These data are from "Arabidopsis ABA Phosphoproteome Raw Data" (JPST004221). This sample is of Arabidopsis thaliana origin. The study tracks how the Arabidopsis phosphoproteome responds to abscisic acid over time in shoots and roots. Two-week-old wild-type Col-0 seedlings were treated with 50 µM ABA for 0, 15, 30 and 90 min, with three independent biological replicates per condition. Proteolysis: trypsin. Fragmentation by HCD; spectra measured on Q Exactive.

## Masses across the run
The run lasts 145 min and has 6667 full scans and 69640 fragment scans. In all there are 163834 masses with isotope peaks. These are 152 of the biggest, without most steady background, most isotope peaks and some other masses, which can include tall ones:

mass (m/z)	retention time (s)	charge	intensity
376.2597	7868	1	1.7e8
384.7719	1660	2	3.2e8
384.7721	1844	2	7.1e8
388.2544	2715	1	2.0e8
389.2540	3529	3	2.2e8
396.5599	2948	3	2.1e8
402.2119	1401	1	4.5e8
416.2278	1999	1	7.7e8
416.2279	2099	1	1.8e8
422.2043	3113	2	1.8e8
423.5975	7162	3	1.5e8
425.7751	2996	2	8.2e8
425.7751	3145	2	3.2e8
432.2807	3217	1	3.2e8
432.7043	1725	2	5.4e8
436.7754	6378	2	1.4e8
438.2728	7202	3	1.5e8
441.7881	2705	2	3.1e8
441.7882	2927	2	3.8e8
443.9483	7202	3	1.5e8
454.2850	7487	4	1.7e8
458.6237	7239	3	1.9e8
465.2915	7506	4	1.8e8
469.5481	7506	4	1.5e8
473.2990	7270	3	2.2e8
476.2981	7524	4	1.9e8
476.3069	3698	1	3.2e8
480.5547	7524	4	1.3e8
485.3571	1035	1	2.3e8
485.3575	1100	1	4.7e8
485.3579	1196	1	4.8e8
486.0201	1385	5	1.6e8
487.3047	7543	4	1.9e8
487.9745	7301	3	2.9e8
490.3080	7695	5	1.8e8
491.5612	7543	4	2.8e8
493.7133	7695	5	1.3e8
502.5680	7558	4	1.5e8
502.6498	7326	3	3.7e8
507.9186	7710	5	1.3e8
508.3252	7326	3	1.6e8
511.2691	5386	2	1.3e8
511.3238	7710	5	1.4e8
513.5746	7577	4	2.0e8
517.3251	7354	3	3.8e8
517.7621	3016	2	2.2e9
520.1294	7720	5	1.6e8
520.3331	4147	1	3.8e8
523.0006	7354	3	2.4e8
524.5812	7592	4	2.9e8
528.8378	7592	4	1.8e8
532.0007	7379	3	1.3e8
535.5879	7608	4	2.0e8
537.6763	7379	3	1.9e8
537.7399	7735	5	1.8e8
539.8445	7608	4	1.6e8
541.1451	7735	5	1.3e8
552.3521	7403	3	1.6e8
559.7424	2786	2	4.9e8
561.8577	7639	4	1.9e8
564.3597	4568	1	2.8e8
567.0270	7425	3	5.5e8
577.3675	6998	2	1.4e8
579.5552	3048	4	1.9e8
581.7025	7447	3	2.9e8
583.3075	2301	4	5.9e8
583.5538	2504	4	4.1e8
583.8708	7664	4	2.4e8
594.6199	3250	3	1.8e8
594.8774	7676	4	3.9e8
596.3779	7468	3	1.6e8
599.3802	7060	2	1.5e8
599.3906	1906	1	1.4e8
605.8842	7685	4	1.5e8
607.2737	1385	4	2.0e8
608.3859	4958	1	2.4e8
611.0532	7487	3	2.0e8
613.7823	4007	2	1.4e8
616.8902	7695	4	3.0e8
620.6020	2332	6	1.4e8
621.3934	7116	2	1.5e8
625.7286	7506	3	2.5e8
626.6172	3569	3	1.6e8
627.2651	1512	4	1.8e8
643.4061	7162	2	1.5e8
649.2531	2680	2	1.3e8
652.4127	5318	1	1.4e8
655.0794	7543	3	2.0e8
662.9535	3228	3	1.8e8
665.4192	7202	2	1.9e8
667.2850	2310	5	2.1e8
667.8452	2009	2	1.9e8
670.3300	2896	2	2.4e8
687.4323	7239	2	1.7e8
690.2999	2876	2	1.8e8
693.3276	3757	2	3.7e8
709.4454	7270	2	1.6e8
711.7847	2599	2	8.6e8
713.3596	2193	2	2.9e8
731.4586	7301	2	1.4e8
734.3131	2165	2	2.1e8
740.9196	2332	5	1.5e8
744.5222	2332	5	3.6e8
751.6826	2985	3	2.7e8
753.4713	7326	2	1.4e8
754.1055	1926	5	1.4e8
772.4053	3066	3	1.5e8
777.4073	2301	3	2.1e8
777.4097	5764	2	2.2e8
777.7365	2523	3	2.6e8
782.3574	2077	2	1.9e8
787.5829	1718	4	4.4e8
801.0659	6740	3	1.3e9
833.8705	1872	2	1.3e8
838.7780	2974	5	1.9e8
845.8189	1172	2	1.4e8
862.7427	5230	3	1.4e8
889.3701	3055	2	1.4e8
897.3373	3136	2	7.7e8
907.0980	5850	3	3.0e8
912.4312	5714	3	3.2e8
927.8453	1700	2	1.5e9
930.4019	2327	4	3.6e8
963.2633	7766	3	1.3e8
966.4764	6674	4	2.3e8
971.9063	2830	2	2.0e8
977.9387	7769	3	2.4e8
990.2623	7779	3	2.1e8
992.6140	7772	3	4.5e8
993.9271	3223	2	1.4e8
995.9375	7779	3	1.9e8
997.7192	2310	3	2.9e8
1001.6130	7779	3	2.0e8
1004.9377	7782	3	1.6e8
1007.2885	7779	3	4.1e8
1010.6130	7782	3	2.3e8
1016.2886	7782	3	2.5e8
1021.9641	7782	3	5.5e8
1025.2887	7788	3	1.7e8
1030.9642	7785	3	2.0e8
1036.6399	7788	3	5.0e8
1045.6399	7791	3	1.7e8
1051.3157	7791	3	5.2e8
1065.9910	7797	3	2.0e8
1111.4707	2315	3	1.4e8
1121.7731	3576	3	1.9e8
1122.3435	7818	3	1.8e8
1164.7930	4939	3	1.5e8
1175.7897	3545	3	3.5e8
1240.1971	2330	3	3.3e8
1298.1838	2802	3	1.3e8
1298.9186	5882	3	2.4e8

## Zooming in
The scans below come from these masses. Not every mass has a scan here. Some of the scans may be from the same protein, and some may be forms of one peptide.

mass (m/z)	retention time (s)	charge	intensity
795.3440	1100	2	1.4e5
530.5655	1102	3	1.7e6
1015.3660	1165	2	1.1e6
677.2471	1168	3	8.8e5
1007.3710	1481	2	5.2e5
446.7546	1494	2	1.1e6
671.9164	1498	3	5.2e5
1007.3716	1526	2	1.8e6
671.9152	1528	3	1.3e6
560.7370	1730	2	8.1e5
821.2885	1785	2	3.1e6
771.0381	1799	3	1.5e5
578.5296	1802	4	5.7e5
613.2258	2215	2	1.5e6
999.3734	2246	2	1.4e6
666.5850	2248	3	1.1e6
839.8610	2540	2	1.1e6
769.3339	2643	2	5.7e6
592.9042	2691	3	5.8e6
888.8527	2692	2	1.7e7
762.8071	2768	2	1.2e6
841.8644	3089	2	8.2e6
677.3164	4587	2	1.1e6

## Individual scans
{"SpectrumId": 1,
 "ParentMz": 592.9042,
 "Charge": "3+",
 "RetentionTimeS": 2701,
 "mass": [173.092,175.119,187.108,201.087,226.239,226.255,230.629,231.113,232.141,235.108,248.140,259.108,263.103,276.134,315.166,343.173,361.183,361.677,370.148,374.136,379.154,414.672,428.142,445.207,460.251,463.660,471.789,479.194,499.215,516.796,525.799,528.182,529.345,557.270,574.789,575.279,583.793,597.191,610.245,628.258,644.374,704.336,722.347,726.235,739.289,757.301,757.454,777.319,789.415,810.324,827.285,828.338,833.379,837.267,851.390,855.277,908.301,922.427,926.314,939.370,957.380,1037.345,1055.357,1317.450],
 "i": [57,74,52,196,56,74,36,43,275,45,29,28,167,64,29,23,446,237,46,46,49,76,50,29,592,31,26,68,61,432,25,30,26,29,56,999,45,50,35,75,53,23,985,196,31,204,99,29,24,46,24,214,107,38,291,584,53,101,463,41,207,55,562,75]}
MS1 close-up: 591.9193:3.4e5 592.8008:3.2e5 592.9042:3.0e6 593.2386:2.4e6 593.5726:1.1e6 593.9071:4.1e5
Peak labels:
internal EA-28: 173.092
y1: 175.119
internal EA: 201.087
y4^2: 230.629
y2: 232.141
internal FD-28: 235.108
internal FD: 263.103
b3: 315.166
y3-18: 343.173
y3: 361.183
y6^2: 361.677
b7-98^2: 379.154
b8-98^2: 414.672
b7^2: 428.142
y4: 460.251
b8^2: 463.660
b9-98^2: 479.194
b5-98: 499.215
b9^2: 528.182
y5-18: 557.270
y5: 575.279
b5: 597.191
b11-98^2: 610.245
b6-98: 628.258
y6-18: 704.336
y6: 722.347
b6: 726.235
b7-98: 757.301
a7: 827.285
b8-98: 828.338
y7-18: 833.379
b7-18: 837.267
y7: 851.390
b7: 855.277
b8-18: 908.301
y8: 922.427
b8: 926.314
b9-98: 957.380
b9-18: 1037.345
b9: 1055.357
b11: 1317.450
Hits: {"KADS(ph)DEEAEFDVEGR": "high, 99%"}
From: Nodulin-like protein (At2g34350, O80784)

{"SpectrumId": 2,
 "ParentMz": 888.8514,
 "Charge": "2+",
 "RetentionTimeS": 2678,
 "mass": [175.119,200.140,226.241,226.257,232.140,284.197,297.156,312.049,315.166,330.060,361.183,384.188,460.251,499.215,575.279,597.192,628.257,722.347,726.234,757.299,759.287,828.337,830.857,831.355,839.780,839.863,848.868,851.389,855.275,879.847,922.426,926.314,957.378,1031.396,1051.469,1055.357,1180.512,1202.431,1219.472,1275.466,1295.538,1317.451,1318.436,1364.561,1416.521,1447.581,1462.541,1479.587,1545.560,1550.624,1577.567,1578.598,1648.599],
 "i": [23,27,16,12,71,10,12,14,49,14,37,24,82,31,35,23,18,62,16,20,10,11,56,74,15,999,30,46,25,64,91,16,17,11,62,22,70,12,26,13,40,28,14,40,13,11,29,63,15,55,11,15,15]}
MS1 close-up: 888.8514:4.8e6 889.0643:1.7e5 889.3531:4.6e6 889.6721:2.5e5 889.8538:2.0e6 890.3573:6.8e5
Same neutral mass as scan 1, at another charge and at about the same time. Shared peaks include that scan's y1, y2, y3, y4, y5, y6, y7 and y8.
Peak labels:
y1: 175.119
b2: 200.140
y2: 232.140
b3-18: 297.156
b3: 315.166
y3: 361.183
b4-98: 384.188
y4: 460.251
b5-98: 499.215
y5: 575.279
b5: 597.192
b6-98: 628.257
y6: 722.347
b6: 726.234
b7-98: 757.299
b8-98: 828.337
prec-98^2: 839.863
y7: 851.389
b7: 855.275
prec-18^2: 879.847
y8: 922.426
b8: 926.314
b9-98: 957.378
y9: 1051.469
b9: 1055.357
y10: 1180.512
b10: 1202.431
b11-98: 1219.472
y11: 1295.538
b11: 1317.451
y12-98: 1364.561
b12: 1416.521
b13-98: 1447.581
y12: 1462.541
y13-98: 1479.587
b13: 1545.560
y14-98: 1550.624
y13: 1577.567
y14: 1648.599
Hits: {"KADS(ph)DEEAEFDVEGR": "high, 99%"}
From: Nodulin-like protein (At2g34350, O80784)

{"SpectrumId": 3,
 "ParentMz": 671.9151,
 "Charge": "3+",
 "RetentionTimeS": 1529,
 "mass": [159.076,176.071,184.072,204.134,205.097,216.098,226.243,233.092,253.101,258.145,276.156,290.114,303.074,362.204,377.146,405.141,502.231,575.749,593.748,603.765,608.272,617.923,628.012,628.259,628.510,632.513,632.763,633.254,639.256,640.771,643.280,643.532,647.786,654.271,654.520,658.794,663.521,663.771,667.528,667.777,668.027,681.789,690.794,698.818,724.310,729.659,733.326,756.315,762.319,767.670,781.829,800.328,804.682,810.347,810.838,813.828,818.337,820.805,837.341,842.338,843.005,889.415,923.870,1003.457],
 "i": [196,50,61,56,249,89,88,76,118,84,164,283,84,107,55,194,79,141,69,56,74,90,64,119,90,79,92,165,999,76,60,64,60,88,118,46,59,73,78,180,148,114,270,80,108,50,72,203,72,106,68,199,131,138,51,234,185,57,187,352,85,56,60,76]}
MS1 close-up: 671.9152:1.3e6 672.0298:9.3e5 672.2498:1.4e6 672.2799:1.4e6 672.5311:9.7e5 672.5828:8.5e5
Peak labels:
b2-98: 233.092
y2-18: 258.145
y2: 276.156
b3-98: 290.114
a2: 303.074
b4-98: 405.141
y12^2: 502.231
y13^2: 575.749
prec-98^3: 639.256
y15-64^2: 658.794
y15-18^2: 681.789
y15^2: 690.794
y16^2: 756.315
y17-64^2: 781.829
y17^2: 813.828
b18-98^2: 820.805
y18^2: 842.338
y10: 889.415
y19^2: 923.870
y12: 1003.457
Hits: {"S(ph)YGDMTEM(ox)GGGGGGGGRDEK": "fairly high, 90%"}
From: Putative clathrin assembly protein At2g25430 (At2g25430, Q8LF20)

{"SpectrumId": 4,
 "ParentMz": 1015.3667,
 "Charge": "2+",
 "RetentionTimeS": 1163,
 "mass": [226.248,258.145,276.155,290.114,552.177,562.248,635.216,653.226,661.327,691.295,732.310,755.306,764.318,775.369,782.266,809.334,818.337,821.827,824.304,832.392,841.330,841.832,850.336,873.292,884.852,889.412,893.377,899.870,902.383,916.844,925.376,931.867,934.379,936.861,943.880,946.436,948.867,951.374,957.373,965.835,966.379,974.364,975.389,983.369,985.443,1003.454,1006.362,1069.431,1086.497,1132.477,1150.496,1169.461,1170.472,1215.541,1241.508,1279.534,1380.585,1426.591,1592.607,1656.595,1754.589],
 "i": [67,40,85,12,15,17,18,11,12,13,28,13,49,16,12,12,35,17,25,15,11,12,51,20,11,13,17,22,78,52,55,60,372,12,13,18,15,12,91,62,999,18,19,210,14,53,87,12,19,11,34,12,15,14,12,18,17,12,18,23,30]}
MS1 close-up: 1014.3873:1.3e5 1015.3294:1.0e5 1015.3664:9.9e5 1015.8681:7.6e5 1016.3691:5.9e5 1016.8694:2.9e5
Against scan 3, the neutral mass is about 16.00 Da heavier. Recurring here: that scan's y2, y10 and y12. Shifted by that mass, divided by the ion's charge: that scan's y16^2 to 764.318, y17^2 to 821.827, y18^2 to 850.336, y19^2 to 931.867.
Peak labels:
y2-18: 258.145
y2: 276.155
b3-98: 290.114
b5-98: 552.177
b6-98: 653.226
y6: 661.327
y16-64^2: 732.310
y16-18^2: 755.306
y16^2: 764.318
y8: 775.369
b7-98: 782.266
y18-64^2: 818.337
y17^2: 821.827
y9: 832.392
y18-18^2: 841.330
y18-18^2 M+1: 841.832
y18^2: 850.336
y10: 889.412
y19-64^2: 899.870
y19^2: 931.867
y11: 946.436
prec-98^2: 966.379
prec-64^2: 983.369
y12-18: 985.443
y12: 1003.454
prec-18^2: 1006.362
y13-64: 1086.497
y13-18: 1132.477
y13: 1150.496
y14-64: 1215.541
y14: 1279.534
y15: 1380.585
b18-98: 1656.595
b18: 1754.589
Hits: {"S(ph)YGDM(ox)TEM(ox)GGGGGGGGRDEK": "high, 99%"}
From: Putative clathrin assembly protein At2g25430 (At2g25430, Q8LF20)

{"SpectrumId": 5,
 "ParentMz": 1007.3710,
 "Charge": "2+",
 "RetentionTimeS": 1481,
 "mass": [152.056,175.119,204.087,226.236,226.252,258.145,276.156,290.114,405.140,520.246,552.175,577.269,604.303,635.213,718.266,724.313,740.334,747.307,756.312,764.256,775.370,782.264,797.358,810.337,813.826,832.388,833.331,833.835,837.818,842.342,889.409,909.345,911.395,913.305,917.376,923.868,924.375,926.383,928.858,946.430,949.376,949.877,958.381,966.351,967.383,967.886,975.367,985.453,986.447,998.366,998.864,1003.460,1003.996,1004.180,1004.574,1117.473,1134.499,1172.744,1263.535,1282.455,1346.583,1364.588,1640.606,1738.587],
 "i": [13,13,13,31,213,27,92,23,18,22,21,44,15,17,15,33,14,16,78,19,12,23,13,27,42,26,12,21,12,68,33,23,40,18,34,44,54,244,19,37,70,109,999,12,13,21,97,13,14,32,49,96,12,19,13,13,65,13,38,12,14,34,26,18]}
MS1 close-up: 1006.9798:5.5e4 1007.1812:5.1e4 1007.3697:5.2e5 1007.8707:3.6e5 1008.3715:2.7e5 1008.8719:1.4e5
Same neutral mass as scan 3, at another charge. A modification may sit on another residue here, which would move the fragments between the two sites. Recurring here: that scan's y2, y10, y12, y16^2, y17^2, y18^2 and y19^2.
Peak labels:
y2-18: 258.145
y2: 276.156
b3-98: 290.114
b4-98: 405.140
b5-98: 552.175
y5: 604.303
y16-64^2: 724.313
y16-18^2: 747.307
y16^2: 756.312
y8: 775.370
b7-98: 782.264
y18-64^2: 810.337
y17^2: 813.826
y9: 832.388
y18-18^2: 833.331
y18-18^2 M+1: 833.835
y18^2: 842.342
y10: 889.409
b8-98: 913.305
y19^2: 923.868
y19^2 M+1: 924.375
y11: 946.430
prec-98^2: 958.381
prec-64^2: 975.367
y12-18: 985.453
prec-18^2: 998.366
prec-17^2: 998.864
y12: 1003.460
y13-17: 1117.473
y13: 1134.499
y14: 1263.535
y15-18: 1346.583
y15: 1364.588
b18-98: 1640.606
b18: 1738.587
Hits: {"S(ph)YGDM(ox)TEMGGGGGGGGRDEK": "high, 99%"}
From: Putative clathrin assembly protein At2g25430 (At2g25430, Q8LF20)

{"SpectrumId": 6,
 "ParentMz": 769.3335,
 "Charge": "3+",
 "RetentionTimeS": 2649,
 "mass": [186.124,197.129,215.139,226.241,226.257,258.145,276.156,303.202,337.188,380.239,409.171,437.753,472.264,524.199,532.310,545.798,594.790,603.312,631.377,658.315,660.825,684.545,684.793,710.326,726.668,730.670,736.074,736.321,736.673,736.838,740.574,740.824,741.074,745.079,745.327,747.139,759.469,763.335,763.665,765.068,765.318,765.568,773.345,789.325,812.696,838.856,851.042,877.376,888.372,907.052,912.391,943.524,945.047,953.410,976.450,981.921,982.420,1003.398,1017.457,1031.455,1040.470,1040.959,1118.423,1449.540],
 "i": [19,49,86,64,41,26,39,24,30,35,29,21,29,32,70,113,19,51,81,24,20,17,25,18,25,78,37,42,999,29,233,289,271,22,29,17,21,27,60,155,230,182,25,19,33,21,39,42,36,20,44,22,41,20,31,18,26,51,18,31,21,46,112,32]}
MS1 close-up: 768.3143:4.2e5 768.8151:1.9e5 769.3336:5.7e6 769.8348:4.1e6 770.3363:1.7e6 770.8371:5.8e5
Peak labels:
b2: 186.124
y6-17^2: 258.145
y3: 303.202
y8^2: 380.239
y9^2: 437.753
y10-98^2: 472.264
y6: 532.310
y11-98^2: 545.798
y11^2: 594.790
y12-98^2: 603.312
y7: 631.377
b6: 658.315
y13-98^2: 660.825
prec-98^3: 736.673
y8: 759.469
prec-18^3: 763.335
prec-18^3 M+1: 763.665
b7: 773.345
b14-98^2: 789.325
b15-98^2: 838.856
b8: 888.372
y10-98: 943.524
b18-98^2: 953.410
b19-98^2: 981.921
b19-98^2 M+1: 982.420
b9: 1003.398
b20-98^2: 1031.455
b10: 1118.423
b13-98: 1449.540
Hits: {"KGTQQDDDDDFS(ph)DKVSAAGVK": "high, 99%"}
From: Eukaryotic translation initiation factor 5B (AT9943_LOCUS5686, A0A7G2E3E1)

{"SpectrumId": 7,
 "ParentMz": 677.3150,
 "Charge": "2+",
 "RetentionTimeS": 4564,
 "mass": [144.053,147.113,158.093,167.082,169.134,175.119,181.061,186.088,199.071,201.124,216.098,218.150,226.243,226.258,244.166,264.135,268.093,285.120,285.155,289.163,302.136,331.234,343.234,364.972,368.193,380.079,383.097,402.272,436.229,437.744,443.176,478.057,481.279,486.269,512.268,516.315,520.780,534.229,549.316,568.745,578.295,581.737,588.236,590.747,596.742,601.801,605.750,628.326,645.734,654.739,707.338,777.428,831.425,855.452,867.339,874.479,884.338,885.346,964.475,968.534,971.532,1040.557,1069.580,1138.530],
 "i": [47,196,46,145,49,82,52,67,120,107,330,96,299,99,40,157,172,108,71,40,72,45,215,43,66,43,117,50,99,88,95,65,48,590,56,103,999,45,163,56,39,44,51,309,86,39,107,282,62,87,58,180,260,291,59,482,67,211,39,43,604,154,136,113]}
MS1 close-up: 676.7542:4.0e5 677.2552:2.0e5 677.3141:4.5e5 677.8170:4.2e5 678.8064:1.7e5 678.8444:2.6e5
Peak labels:
y1-17: 158.093
y1: 175.119
b2-17: 199.071
b2: 216.098
b3-98: 285.120
y2: 289.163
b3: 383.097
y3: 436.229
y7^2: 437.744
y8^2: 486.269
y9-98^2: 520.780
y4: 549.316
b6-98: 578.295
prec-98^2: 628.326
b7-98: 707.338
y6: 777.428
y7: 874.479
y8: 971.532
y9-98: 1040.557
y9: 1138.530
Hits: {"SQS(ph)PPVELFNR": "high, 99%"}
From: Serine/threonine-protein kinase ATG1c (ATG1C, F4IRW0)

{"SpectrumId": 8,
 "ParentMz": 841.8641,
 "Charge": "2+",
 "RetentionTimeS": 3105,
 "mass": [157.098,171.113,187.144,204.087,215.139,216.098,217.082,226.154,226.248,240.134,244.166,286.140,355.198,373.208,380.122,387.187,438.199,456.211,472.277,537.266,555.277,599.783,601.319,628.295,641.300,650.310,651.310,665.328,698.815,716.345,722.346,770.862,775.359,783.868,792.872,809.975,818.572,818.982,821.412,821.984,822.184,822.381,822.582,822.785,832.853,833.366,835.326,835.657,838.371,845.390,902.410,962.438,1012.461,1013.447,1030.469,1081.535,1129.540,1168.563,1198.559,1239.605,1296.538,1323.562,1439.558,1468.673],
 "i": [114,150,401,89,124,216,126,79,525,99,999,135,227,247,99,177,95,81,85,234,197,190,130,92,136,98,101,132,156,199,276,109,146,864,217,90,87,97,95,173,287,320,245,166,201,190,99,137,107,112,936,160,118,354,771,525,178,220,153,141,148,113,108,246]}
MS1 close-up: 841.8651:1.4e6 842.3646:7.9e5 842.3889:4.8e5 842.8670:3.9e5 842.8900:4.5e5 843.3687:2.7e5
Peak labels:
b2: 171.113
internal DT: 217.082
y2-18: 226.154
y2: 244.166
b3: 286.140
y3-18: 355.198
y3: 373.208
b4: 387.187
b5-98: 456.211
y4: 472.277
b6-98: 555.277
y11-98^2: 599.783
y5: 601.319
y12-98^2: 650.310
y6: 716.345
prec-98^2: 792.872
prec-18^2: 832.853
y7: 845.390
y8: 902.410
y9-18: 1012.461
y9-17: 1013.447
y9: 1030.469
y10: 1129.540
y11-98: 1198.559
y11: 1296.538
b13: 1439.558
Hits: {"GIDTS(ph)VQGEDEVEPK": "high, 99%"}
From: Eukaryotic translation initiation factor 5B (AT9943_LOCUS5686, A0A7G2E3E1)

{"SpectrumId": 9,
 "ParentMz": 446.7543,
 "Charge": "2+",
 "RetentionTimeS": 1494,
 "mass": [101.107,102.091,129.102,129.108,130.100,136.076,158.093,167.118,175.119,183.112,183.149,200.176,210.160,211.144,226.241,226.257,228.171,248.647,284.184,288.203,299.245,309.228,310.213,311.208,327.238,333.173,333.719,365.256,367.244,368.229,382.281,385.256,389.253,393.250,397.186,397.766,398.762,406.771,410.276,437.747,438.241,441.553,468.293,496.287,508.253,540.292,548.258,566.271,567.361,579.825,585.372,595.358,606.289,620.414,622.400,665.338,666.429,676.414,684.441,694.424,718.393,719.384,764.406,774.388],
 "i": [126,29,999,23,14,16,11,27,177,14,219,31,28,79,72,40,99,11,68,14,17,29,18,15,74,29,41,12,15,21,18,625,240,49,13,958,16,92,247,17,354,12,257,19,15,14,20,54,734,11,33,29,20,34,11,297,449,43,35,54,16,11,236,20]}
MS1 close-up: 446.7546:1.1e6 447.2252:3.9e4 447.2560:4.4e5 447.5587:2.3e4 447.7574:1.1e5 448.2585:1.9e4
Peak labels:
a1: 101.107
y1-17: 158.093
y1: 175.119
a2: 200.176
b2-18: 210.160
b2-17: 211.144
b2: 228.171
y5-98^2: 284.184
y2: 288.203
a3: 299.245
b3-18: 309.228
b3-17: 310.213
b3: 327.238
y5^2: 333.173
y6-98^2: 333.719
y3-18: 367.244
y3-17: 368.229
y3: 385.256
prec-98^2: 397.766
b4-98: 410.276
prec-18^2: 437.747
prec-17^2: 438.241
y4-98: 468.293
b4: 508.253
y4-18: 548.258
y4: 566.271
y5-98: 567.361
b6-98: 620.414
y5: 665.338
y6-98: 666.429
b6: 718.393
y6: 764.406
Hits: {"KVVT(ph)PLR": "high, 99%"}
From: Putative clathrin assembly protein At2g25430 (At2g25430, Q8LF20)

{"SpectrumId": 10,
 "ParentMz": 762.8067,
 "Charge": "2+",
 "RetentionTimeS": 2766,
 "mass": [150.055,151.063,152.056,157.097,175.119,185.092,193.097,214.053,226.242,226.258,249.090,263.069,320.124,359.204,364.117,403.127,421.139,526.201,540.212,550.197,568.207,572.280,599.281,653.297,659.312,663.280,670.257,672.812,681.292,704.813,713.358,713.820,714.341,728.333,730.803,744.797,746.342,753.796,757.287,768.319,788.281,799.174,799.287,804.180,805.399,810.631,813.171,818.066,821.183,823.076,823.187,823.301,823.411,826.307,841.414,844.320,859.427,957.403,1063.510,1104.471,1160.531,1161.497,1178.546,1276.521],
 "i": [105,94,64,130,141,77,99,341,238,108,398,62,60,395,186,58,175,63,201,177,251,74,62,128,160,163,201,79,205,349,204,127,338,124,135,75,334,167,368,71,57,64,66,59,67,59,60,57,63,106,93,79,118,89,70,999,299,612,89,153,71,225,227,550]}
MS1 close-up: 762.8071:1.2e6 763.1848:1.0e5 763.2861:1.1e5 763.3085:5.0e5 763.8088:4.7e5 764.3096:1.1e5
Peak labels:
y1: 175.119
b2-64: 185.092
b2: 249.090
internal M(ox)D: 263.069
internal DGF: 320.124
y3: 359.204
b3: 364.117
b4-18: 403.127
b4: 421.139
y4: 526.201
a5: 540.212
b5-18: 550.197
b5: 568.207
y6-98: 572.280
a6: 653.297
y7-98: 659.312
b6-18: 663.280
y6: 670.257
b6: 681.292
prec-98^2: 713.820
prec-64^2: 730.803
y8-98: 746.342
prec-18^2: 753.796
y7: 757.287
b7: 768.319
y8-18: 826.307
y8: 844.320
y9-98: 859.427
y9: 957.403
y11-98: 1063.510
y10: 1104.471
y11: 1161.497
y12-98: 1178.546
y12: 1276.521
Hits: {"TM(ox)DGFLSSGSS(ph)PSR": "fairly high, 95%"}
From: Serine/threonine-protein kinase ATG1c (ATG1C, F4IRW0)

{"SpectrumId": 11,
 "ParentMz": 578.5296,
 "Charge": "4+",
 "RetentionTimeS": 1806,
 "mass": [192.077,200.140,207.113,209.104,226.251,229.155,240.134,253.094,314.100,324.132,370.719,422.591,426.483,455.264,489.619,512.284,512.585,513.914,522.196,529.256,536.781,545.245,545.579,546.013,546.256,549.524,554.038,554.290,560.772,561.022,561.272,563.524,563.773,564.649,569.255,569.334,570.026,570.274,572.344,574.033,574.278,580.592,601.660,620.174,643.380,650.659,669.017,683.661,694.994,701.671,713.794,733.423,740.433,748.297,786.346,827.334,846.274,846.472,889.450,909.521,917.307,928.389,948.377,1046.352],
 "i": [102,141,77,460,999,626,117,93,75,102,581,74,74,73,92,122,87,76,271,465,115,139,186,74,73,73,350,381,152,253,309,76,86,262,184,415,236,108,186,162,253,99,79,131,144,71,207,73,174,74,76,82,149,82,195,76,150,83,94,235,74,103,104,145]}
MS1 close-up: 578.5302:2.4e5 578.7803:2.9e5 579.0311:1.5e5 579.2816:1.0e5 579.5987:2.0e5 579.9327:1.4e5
Peak labels:
internal AK: 200.140
b2: 209.104
y2: 229.155
internal HD: 253.094
b3: 324.132
y8^2: 370.719
y13^3: 422.591
internal PAGTGK: 512.284
b5-98: 522.196
prec-98^4: 554.038
prec-98^4 M+1: 554.290
y21^4: 560.772
y21^4 M+1: 561.022
y21^4 M+2: 561.272
y17^3: 564.649
y12^2: 569.334
y6: 572.344
prec-18^4: 574.033
prec-17^4: 574.278
b16^3: 580.592
b5: 620.174
y7: 643.380
b20^3: 694.994
y20^3: 701.671
y15^2: 733.423
y8: 740.433
b7-98: 748.297
b14^2: 786.346
b7: 846.274
y17^2: 846.472
b8: 917.307
b9-98: 948.377
b9: 1046.352
Hits: {"AHDS(ph)EPEAEKPTAKPAGTGKPL": "high, 99%"}
From: Eukaryotic translation initiation factor 5B (AT9943_LOCUS5686, A0A7G2E3E1)

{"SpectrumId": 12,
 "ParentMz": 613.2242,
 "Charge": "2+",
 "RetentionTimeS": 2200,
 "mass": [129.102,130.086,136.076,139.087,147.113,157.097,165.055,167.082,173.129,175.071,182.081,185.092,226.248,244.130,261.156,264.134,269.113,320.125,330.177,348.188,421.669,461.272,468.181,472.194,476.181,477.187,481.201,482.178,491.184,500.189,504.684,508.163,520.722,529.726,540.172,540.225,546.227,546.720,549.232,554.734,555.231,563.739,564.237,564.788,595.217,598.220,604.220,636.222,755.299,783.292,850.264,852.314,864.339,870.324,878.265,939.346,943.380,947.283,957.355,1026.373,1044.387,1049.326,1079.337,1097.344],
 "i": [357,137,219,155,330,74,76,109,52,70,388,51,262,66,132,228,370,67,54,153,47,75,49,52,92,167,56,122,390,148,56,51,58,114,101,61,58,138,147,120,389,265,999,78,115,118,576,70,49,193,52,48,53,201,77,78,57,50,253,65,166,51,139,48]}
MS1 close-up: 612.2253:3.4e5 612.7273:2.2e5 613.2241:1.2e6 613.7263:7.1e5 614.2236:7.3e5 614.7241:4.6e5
Peak labels: none
Hits: none found

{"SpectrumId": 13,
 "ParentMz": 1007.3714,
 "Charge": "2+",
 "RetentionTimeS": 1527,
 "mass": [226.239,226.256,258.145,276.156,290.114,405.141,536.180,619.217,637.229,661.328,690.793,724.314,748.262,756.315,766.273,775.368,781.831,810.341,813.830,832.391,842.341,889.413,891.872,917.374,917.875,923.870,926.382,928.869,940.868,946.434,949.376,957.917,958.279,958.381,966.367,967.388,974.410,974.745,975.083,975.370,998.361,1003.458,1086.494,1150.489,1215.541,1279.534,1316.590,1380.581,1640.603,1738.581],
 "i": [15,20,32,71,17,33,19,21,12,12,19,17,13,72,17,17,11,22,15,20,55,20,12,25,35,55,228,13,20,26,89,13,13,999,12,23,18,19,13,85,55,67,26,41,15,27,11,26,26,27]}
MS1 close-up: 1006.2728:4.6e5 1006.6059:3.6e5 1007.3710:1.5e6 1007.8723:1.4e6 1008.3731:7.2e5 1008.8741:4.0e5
Same precursor as scan 5. A modification may sit on another residue here, which would move the fragments between the two sites. Recurring here: scan 5's y9, y10, y11, y12, y16^2, y17^2, y18^2 and y19^2.
Peak labels:
y2-18: 258.145
y2: 276.156
b3-98: 290.114
b4-98: 405.141
b5-98: 536.180
b6-98: 637.229
y6: 661.328
y15^2: 690.793
y16-64^2: 724.314
y16^2: 756.315
b7-98: 766.273
y8: 775.368
y17-64^2: 781.831
y18-64^2: 810.341
y17^2: 813.830
y9: 832.391
y18^2: 842.341
y10: 889.413
y19-64^2: 891.872
y19^2: 923.870
y11: 946.434
prec-98^2: 958.381
prec-64^2: 975.370
prec-18^2: 998.361
y12: 1003.458
y13-64: 1086.494
y13: 1150.489
y14-64: 1215.541
y14: 1279.534
y15-64: 1316.590
y15: 1380.581
b18-98: 1640.603
b18: 1738.581
Hits: {"S(ph)YGDMTEM(ox)GGGGGGGGRDEK": "high, 99%"}
From: Putative clathrin assembly protein At2g25430 (At2g25430, Q8LF20)

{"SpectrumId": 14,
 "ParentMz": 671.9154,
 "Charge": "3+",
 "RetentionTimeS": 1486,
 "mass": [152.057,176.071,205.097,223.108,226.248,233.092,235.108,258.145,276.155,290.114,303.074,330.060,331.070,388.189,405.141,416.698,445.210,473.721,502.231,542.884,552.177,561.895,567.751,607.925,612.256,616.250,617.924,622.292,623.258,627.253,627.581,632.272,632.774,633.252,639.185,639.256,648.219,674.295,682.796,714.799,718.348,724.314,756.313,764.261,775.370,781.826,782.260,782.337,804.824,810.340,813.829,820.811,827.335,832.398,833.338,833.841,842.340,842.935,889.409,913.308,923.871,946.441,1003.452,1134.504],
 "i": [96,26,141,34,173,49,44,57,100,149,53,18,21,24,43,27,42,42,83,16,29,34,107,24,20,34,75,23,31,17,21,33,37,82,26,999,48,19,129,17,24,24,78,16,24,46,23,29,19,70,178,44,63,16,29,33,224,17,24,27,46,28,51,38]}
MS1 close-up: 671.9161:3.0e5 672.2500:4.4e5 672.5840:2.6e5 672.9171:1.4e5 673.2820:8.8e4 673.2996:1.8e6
The same precursor as scan 3. A modification may sit on another residue here, which would move the fragments between the two sites. Recurring here: that scan's y2, y10, y12, y12^2, y16^2, y17^2, y18^2 and y19^2.
Peak labels:
b2-98: 233.092
y2-18: 258.145
y2: 276.155
b3-98: 290.114
a2: 303.074
b2: 331.070
y8^2: 388.189
b4-98: 405.141
y9^2: 416.698
y10^2: 445.210
y11^2: 473.721
y12^2: 502.231
y17^3: 542.884
b5-98: 552.177
y18^3: 561.895
y13^2: 567.751
y19^3: 616.250
y14^2: 632.272
y14^2 M+1: 632.774
prec-98^3: 639.256
y15^2: 682.796
y7: 718.348
y16-64^2: 724.314
y16^2: 756.313
y8: 775.370
y17-64^2: 781.826
b7-98: 782.260
y17-18^2: 804.824
y18-64^2: 810.340
y17^2: 813.829
b18-98^2: 820.811
y9: 832.398
y18-18^2: 833.338
y18-18^2 M+1: 833.841
y18^2: 842.340
y10: 889.409
b8-98: 913.308
y19^2: 923.871
y11: 946.441
y12: 1003.452
y13: 1134.504
Hits: {"S(ph)YGDM(ox)TEMGGGGGGGGRDEK": "high, 99%"}
From: Putative clathrin assembly protein At2g25430 (At2g25430, Q8LF20)

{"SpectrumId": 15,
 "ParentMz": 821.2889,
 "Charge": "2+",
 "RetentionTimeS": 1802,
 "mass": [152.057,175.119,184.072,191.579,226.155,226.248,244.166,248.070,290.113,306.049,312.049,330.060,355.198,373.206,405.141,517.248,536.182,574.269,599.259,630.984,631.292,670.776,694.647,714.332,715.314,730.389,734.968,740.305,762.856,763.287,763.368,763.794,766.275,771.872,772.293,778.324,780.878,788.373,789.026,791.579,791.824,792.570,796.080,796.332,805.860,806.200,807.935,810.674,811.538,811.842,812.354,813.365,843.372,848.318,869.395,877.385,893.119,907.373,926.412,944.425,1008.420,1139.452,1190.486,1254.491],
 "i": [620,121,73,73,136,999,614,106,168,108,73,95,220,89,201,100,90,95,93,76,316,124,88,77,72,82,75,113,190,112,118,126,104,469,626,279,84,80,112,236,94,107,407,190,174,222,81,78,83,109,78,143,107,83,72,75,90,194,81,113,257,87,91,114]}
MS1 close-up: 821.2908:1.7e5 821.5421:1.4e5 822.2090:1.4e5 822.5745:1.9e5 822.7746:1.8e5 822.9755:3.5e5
Against scan 14, this peptide measures about 372.16 Da lighter. Shifted by that mass: scan 14's y10 to 517.248 (y7 here), y11 to 574.269 (y8 here), y12 to 631.292 (y9 here).
Peak labels:
y1: 175.119
b3-98: 290.113
b4-98: 405.141
y7: 517.248
b5-98: 536.182
y8: 574.269
y9: 631.292
y10-64: 714.332
b7-98: 766.275
prec-98^2: 772.293
y10: 778.324
y11-64: 843.372
y11: 907.373
y12-64: 944.425
y12: 1008.420
y13: 1139.452
y14-64: 1190.486
y14: 1254.491
Hits: {"S(ph)YGDMTEM(ox)GGGGGGGGR": "high, 99%"}
From: Putative clathrin assembly protein At2g25430 (At2g25430, Q8LF20)

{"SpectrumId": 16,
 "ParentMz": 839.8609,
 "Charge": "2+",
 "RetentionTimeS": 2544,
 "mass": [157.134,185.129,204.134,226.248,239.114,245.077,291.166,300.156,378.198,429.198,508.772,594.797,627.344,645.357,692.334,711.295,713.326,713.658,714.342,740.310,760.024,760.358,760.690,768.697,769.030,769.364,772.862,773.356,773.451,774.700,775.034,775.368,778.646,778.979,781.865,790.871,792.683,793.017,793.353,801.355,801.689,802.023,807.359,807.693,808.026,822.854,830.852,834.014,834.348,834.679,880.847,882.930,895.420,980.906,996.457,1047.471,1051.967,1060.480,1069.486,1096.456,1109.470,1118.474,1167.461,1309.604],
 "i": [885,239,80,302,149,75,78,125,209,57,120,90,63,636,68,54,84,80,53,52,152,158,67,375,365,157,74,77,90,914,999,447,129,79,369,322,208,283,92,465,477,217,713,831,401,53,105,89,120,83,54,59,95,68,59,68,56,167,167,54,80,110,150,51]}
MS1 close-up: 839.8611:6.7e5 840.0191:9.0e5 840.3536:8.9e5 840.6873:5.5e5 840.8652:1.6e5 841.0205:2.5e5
Peak labels:
b2: 239.114
y6-18: 692.334
prec-98^2: 790.871
prec-18^2: 830.852
Hits: {"HTELT(ph)SGYSSFNQK": "very low, 15%", "HTELTSGYS(ph)SFNQK": "very low, 15%", "HTELTSGY(ph)SSFNQK": "very low, 10%", "HTELTSGYSS(ph)FNQK": "very low, 10%"}
Same sequence; the site is what is uncertain.
From: Serine/threonine-protein kinase ATG1c (ATG1C, F4IRW0), if the peptide is right

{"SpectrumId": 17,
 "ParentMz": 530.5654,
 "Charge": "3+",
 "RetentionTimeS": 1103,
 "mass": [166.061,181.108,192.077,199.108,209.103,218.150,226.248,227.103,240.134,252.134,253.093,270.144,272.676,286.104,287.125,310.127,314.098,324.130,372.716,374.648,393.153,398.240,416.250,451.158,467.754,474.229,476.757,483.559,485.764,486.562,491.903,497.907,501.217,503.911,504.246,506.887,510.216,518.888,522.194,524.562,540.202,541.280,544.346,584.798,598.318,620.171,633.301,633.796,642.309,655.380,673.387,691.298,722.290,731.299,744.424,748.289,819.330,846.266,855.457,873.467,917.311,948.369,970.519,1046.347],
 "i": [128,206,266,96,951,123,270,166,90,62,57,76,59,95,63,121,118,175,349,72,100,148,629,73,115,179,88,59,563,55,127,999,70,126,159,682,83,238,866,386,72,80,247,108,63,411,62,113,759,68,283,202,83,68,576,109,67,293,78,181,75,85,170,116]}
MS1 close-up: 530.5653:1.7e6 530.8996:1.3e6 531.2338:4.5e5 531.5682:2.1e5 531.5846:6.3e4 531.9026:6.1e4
Against scan 11, the neutral mass is about 721.41 Da lighter. Recurring here: scan 11's b2, b3, b5, b7, b8 and b9. Moved by the same mass, divided by the ion's charge: that scan's y15^2 to 372.716 (y7^2 here), y17^2 to 485.764 (y9^2 here).
Peak labels:
a2: 181.108
internal PT: 199.108
b2: 209.103
y2: 218.150
internal EP: 227.103
internal PTA-18: 252.134
internal HD: 253.093
internal PTA: 270.144
y5^2: 272.676
b6-98^2: 310.127
b3: 324.130
y7^2: 372.716
b7-98^2: 374.648
b4-98: 393.153
y4-18: 398.240
y4: 416.250
y9-18^2: 476.757
y9^2: 485.764
prec-98^3: 497.907
y13^3: 506.887
b5-98: 522.194
prec-18^3: 524.562
y10-18^2: 541.280
y5: 544.346
y11-98^2: 584.798
b5: 620.171
y12-98^2: 642.309
y6-18: 655.380
y6: 673.387
y12^2: 691.298
b13^2: 722.290
y7: 744.424
b7-98: 748.289
b8-98: 819.330
b7: 846.266
y8-18: 855.457
y8: 873.467
b8: 917.311
b9-98: 948.369
y9: 970.519
b9: 1046.347
Hits: {"AHDS(ph)EPEAEKPTAK": "high, 99%"}
From: Eukaryotic translation initiation factor 5B (AT9943_LOCUS5686, A0A7G2E3E1)

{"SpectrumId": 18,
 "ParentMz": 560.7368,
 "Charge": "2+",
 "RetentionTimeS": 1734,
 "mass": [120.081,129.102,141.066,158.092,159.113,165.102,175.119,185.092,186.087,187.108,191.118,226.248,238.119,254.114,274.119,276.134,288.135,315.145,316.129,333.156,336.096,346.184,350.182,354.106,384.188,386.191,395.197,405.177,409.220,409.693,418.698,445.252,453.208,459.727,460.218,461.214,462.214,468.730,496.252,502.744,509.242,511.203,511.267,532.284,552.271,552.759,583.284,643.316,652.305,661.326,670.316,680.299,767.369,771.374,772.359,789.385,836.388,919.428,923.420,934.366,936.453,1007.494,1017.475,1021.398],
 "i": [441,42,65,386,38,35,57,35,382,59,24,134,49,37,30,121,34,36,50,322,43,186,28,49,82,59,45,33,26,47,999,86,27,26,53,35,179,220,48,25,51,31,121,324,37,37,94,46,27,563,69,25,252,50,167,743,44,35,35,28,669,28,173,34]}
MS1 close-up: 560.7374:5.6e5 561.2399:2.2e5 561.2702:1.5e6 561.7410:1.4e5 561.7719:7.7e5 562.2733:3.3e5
Peak labels:
immonium F: 120.081
y1-17: 158.092
a2: 159.113
y1: 175.119
b2: 187.108
b3-18: 336.096
b3: 354.106
y7^2: 384.188
y3: 409.220
y8-98^2: 418.698
y9-98^2: 462.214
y4: 496.252
y9^2: 511.203
y5: 583.284
y6-18: 652.305
y6: 670.316
y7: 767.369
y8-98: 836.388
y9-98: 923.420
y8: 934.366
y9: 1021.398
Hits: {"VSS(ph)PSSSFSR": "high, 99%"}
From: hypothetical protein (AT9943_LOCUS22644, A0A7G2FHI9)
Probable second peptide in the scan: NAFQESVGNR [z=2] - b2 186.087, b3 333.156, y3 346.184, y4 445.252, b4 461.214, y5 532.284, y6 661.326, y7 789.385, y8 936.453, y9 1007.494

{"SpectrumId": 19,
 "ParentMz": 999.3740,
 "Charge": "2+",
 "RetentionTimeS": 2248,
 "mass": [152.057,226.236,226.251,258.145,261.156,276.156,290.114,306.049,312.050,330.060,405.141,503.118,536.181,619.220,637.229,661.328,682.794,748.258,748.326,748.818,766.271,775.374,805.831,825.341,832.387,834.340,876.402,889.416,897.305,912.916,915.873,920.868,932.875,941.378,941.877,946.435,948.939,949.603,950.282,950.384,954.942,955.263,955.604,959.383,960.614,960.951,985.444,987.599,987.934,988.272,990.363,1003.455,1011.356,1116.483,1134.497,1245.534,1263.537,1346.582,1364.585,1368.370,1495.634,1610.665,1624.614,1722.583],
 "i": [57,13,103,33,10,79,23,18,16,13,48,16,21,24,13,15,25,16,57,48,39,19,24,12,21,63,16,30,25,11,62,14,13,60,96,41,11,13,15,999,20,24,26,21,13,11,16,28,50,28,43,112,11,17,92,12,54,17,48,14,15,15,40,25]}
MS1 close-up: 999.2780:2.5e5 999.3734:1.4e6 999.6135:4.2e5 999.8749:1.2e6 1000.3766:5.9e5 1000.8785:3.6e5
Against scan 3, the neutral mass is about 15.99 Da lighter. Recurring here: that scan's y2, y10 and y12. Shifted by that mass, divided by the ion's charge: that scan's y15^2 to 682.794, y16^2 to 748.326, y17^2 to 805.831, y18^2 to 834.340, y19^2 to 915.873.
Peak labels:
y2-18: 258.145
y2: 276.156
b3-98: 290.114
b4-98: 405.141
b4: 503.118
b5-98: 536.181
b6-98: 637.229
y6: 661.328
y15^2: 682.794
y16^2: 748.326
b7-98: 766.271
y8: 775.374
y17^2: 805.831
y18-18^2: 825.341
y9: 832.387
y18^2: 834.340
y10: 889.416
b8-98: 897.305
y19^2: 915.873
y11: 946.435
prec-98^2: 950.384
y12-18: 985.444
prec-18^2: 990.363
y12: 1003.455
b10-98: 1011.356
y13-18: 1116.483
y13: 1134.497
y14-18: 1245.534
y14: 1263.537
y15-18: 1346.582
y15: 1364.585
y16: 1495.634
y17: 1610.665
b18-98: 1624.614
b18: 1722.583
Hits: {"S(ph)YGDMTEMGGGGGGGGRDEK": "high, 99%"}
From: Putative clathrin assembly protein At2g25430 (At2g25430, Q8LF20)

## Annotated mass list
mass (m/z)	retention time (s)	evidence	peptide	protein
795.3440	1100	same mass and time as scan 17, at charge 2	AHDS(ph)EPEAEKPTAK	Eukaryotic translation initiation factor 5B (A0A7G2E3E1)
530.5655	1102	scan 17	AHDS(ph)EPEAEKPTAK	Eukaryotic translation initiation factor 5B (A0A7G2E3E1)
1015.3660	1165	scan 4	S(ph)YGDM(ox)TEM(ox)GGGGGGGGRDEK	At2g25430
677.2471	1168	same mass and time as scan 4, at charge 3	S(ph)YGDM(ox)TEM(ox)GGGGGGGGRDEK	At2g25430
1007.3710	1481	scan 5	S(ph)YGDM(ox)TEMGGGGGGGGRDEK	At2g25430
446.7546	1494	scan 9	KVVT(ph)PLR	At2g25430
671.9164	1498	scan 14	S(ph)YGDM(ox)TEMGGGGGGGGRDEK	At2g25430
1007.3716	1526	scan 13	S(ph)YGDMTEM(ox)GGGGGGGGRDEK	At2g25430
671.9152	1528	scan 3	S(ph)YGDMTEM(ox)GGGGGGGGRDEK	At2g25430
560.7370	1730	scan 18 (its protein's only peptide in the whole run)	VSS(ph)PSSSFSR	hypothetical protein (A0A7G2FHI9) (rests on one peptide)
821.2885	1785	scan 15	S(ph)YGDMTEM(ox)GGGGGGGGR	At2g25430
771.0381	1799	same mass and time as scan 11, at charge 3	AHDS(ph)EPEAEKPTAKPAGTGKPL	Eukaryotic translation initiation factor 5B (A0A7G2E3E1)
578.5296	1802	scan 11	AHDS(ph)EPEAEKPTAKPAGTGKPL	Eukaryotic translation initiation factor 5B (A0A7G2E3E1)
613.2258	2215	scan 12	unlabelled	-
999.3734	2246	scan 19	S(ph)YGDMTEMGGGGGGGGRDEK	At2g25430
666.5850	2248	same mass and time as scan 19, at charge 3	S(ph)YGDMTEMGGGGGGGGRDEK	At2g25430
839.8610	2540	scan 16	HTELT(ph)SGYSSFNQK (only a guess)	ATG1C, if the peptide is right
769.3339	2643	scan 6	KGTQQDDDDDFS(ph)DKVSAAGVK	Eukaryotic translation initiation factor 5B (A0A7G2E3E1)
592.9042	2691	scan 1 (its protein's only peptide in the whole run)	KADS(ph)DEEAEFDVEGR	Nodulin-like protein (O80784) (rests on one peptide)
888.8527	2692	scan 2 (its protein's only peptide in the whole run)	KADS(ph)DEEAEFDVEGR	Nodulin-like protein (O80784) (rests on one peptide)
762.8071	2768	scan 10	TM(ox)DGFLSSGSS(ph)PSR	ATG1C
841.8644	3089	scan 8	GIDTS(ph)VQGEDEVEPK	Eukaryotic translation initiation factor 5B (A0A7G2E3E1)
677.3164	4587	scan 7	SQS(ph)PPVELFNR	ATG1C

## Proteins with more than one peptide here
- Scans 3, 4, 5, 9, 13, 14, 15 and 19: 3 peptides of Putative clathrin assembly protein At2g25430 (At2g25430, Q8LF20). These scans cover residues 221-247 of its 653 residues.
- Scans 6, 8, 11 and 17: 4 peptides of Eukaryotic translation initiation factor 5B (AT9943_LOCUS5686, A0A7G2E3E1). These scans cover residues 72-92, 533-547 and 638-659 of its 1311 residues.
- Scans 7 and 10: 2 peptides of Serine/threonine-protein kinase ATG1c (ATG1C, F4IRW0). These scans cover residues 286-299 and 446-456 of its 733 residues. Scan 16 may belong here too.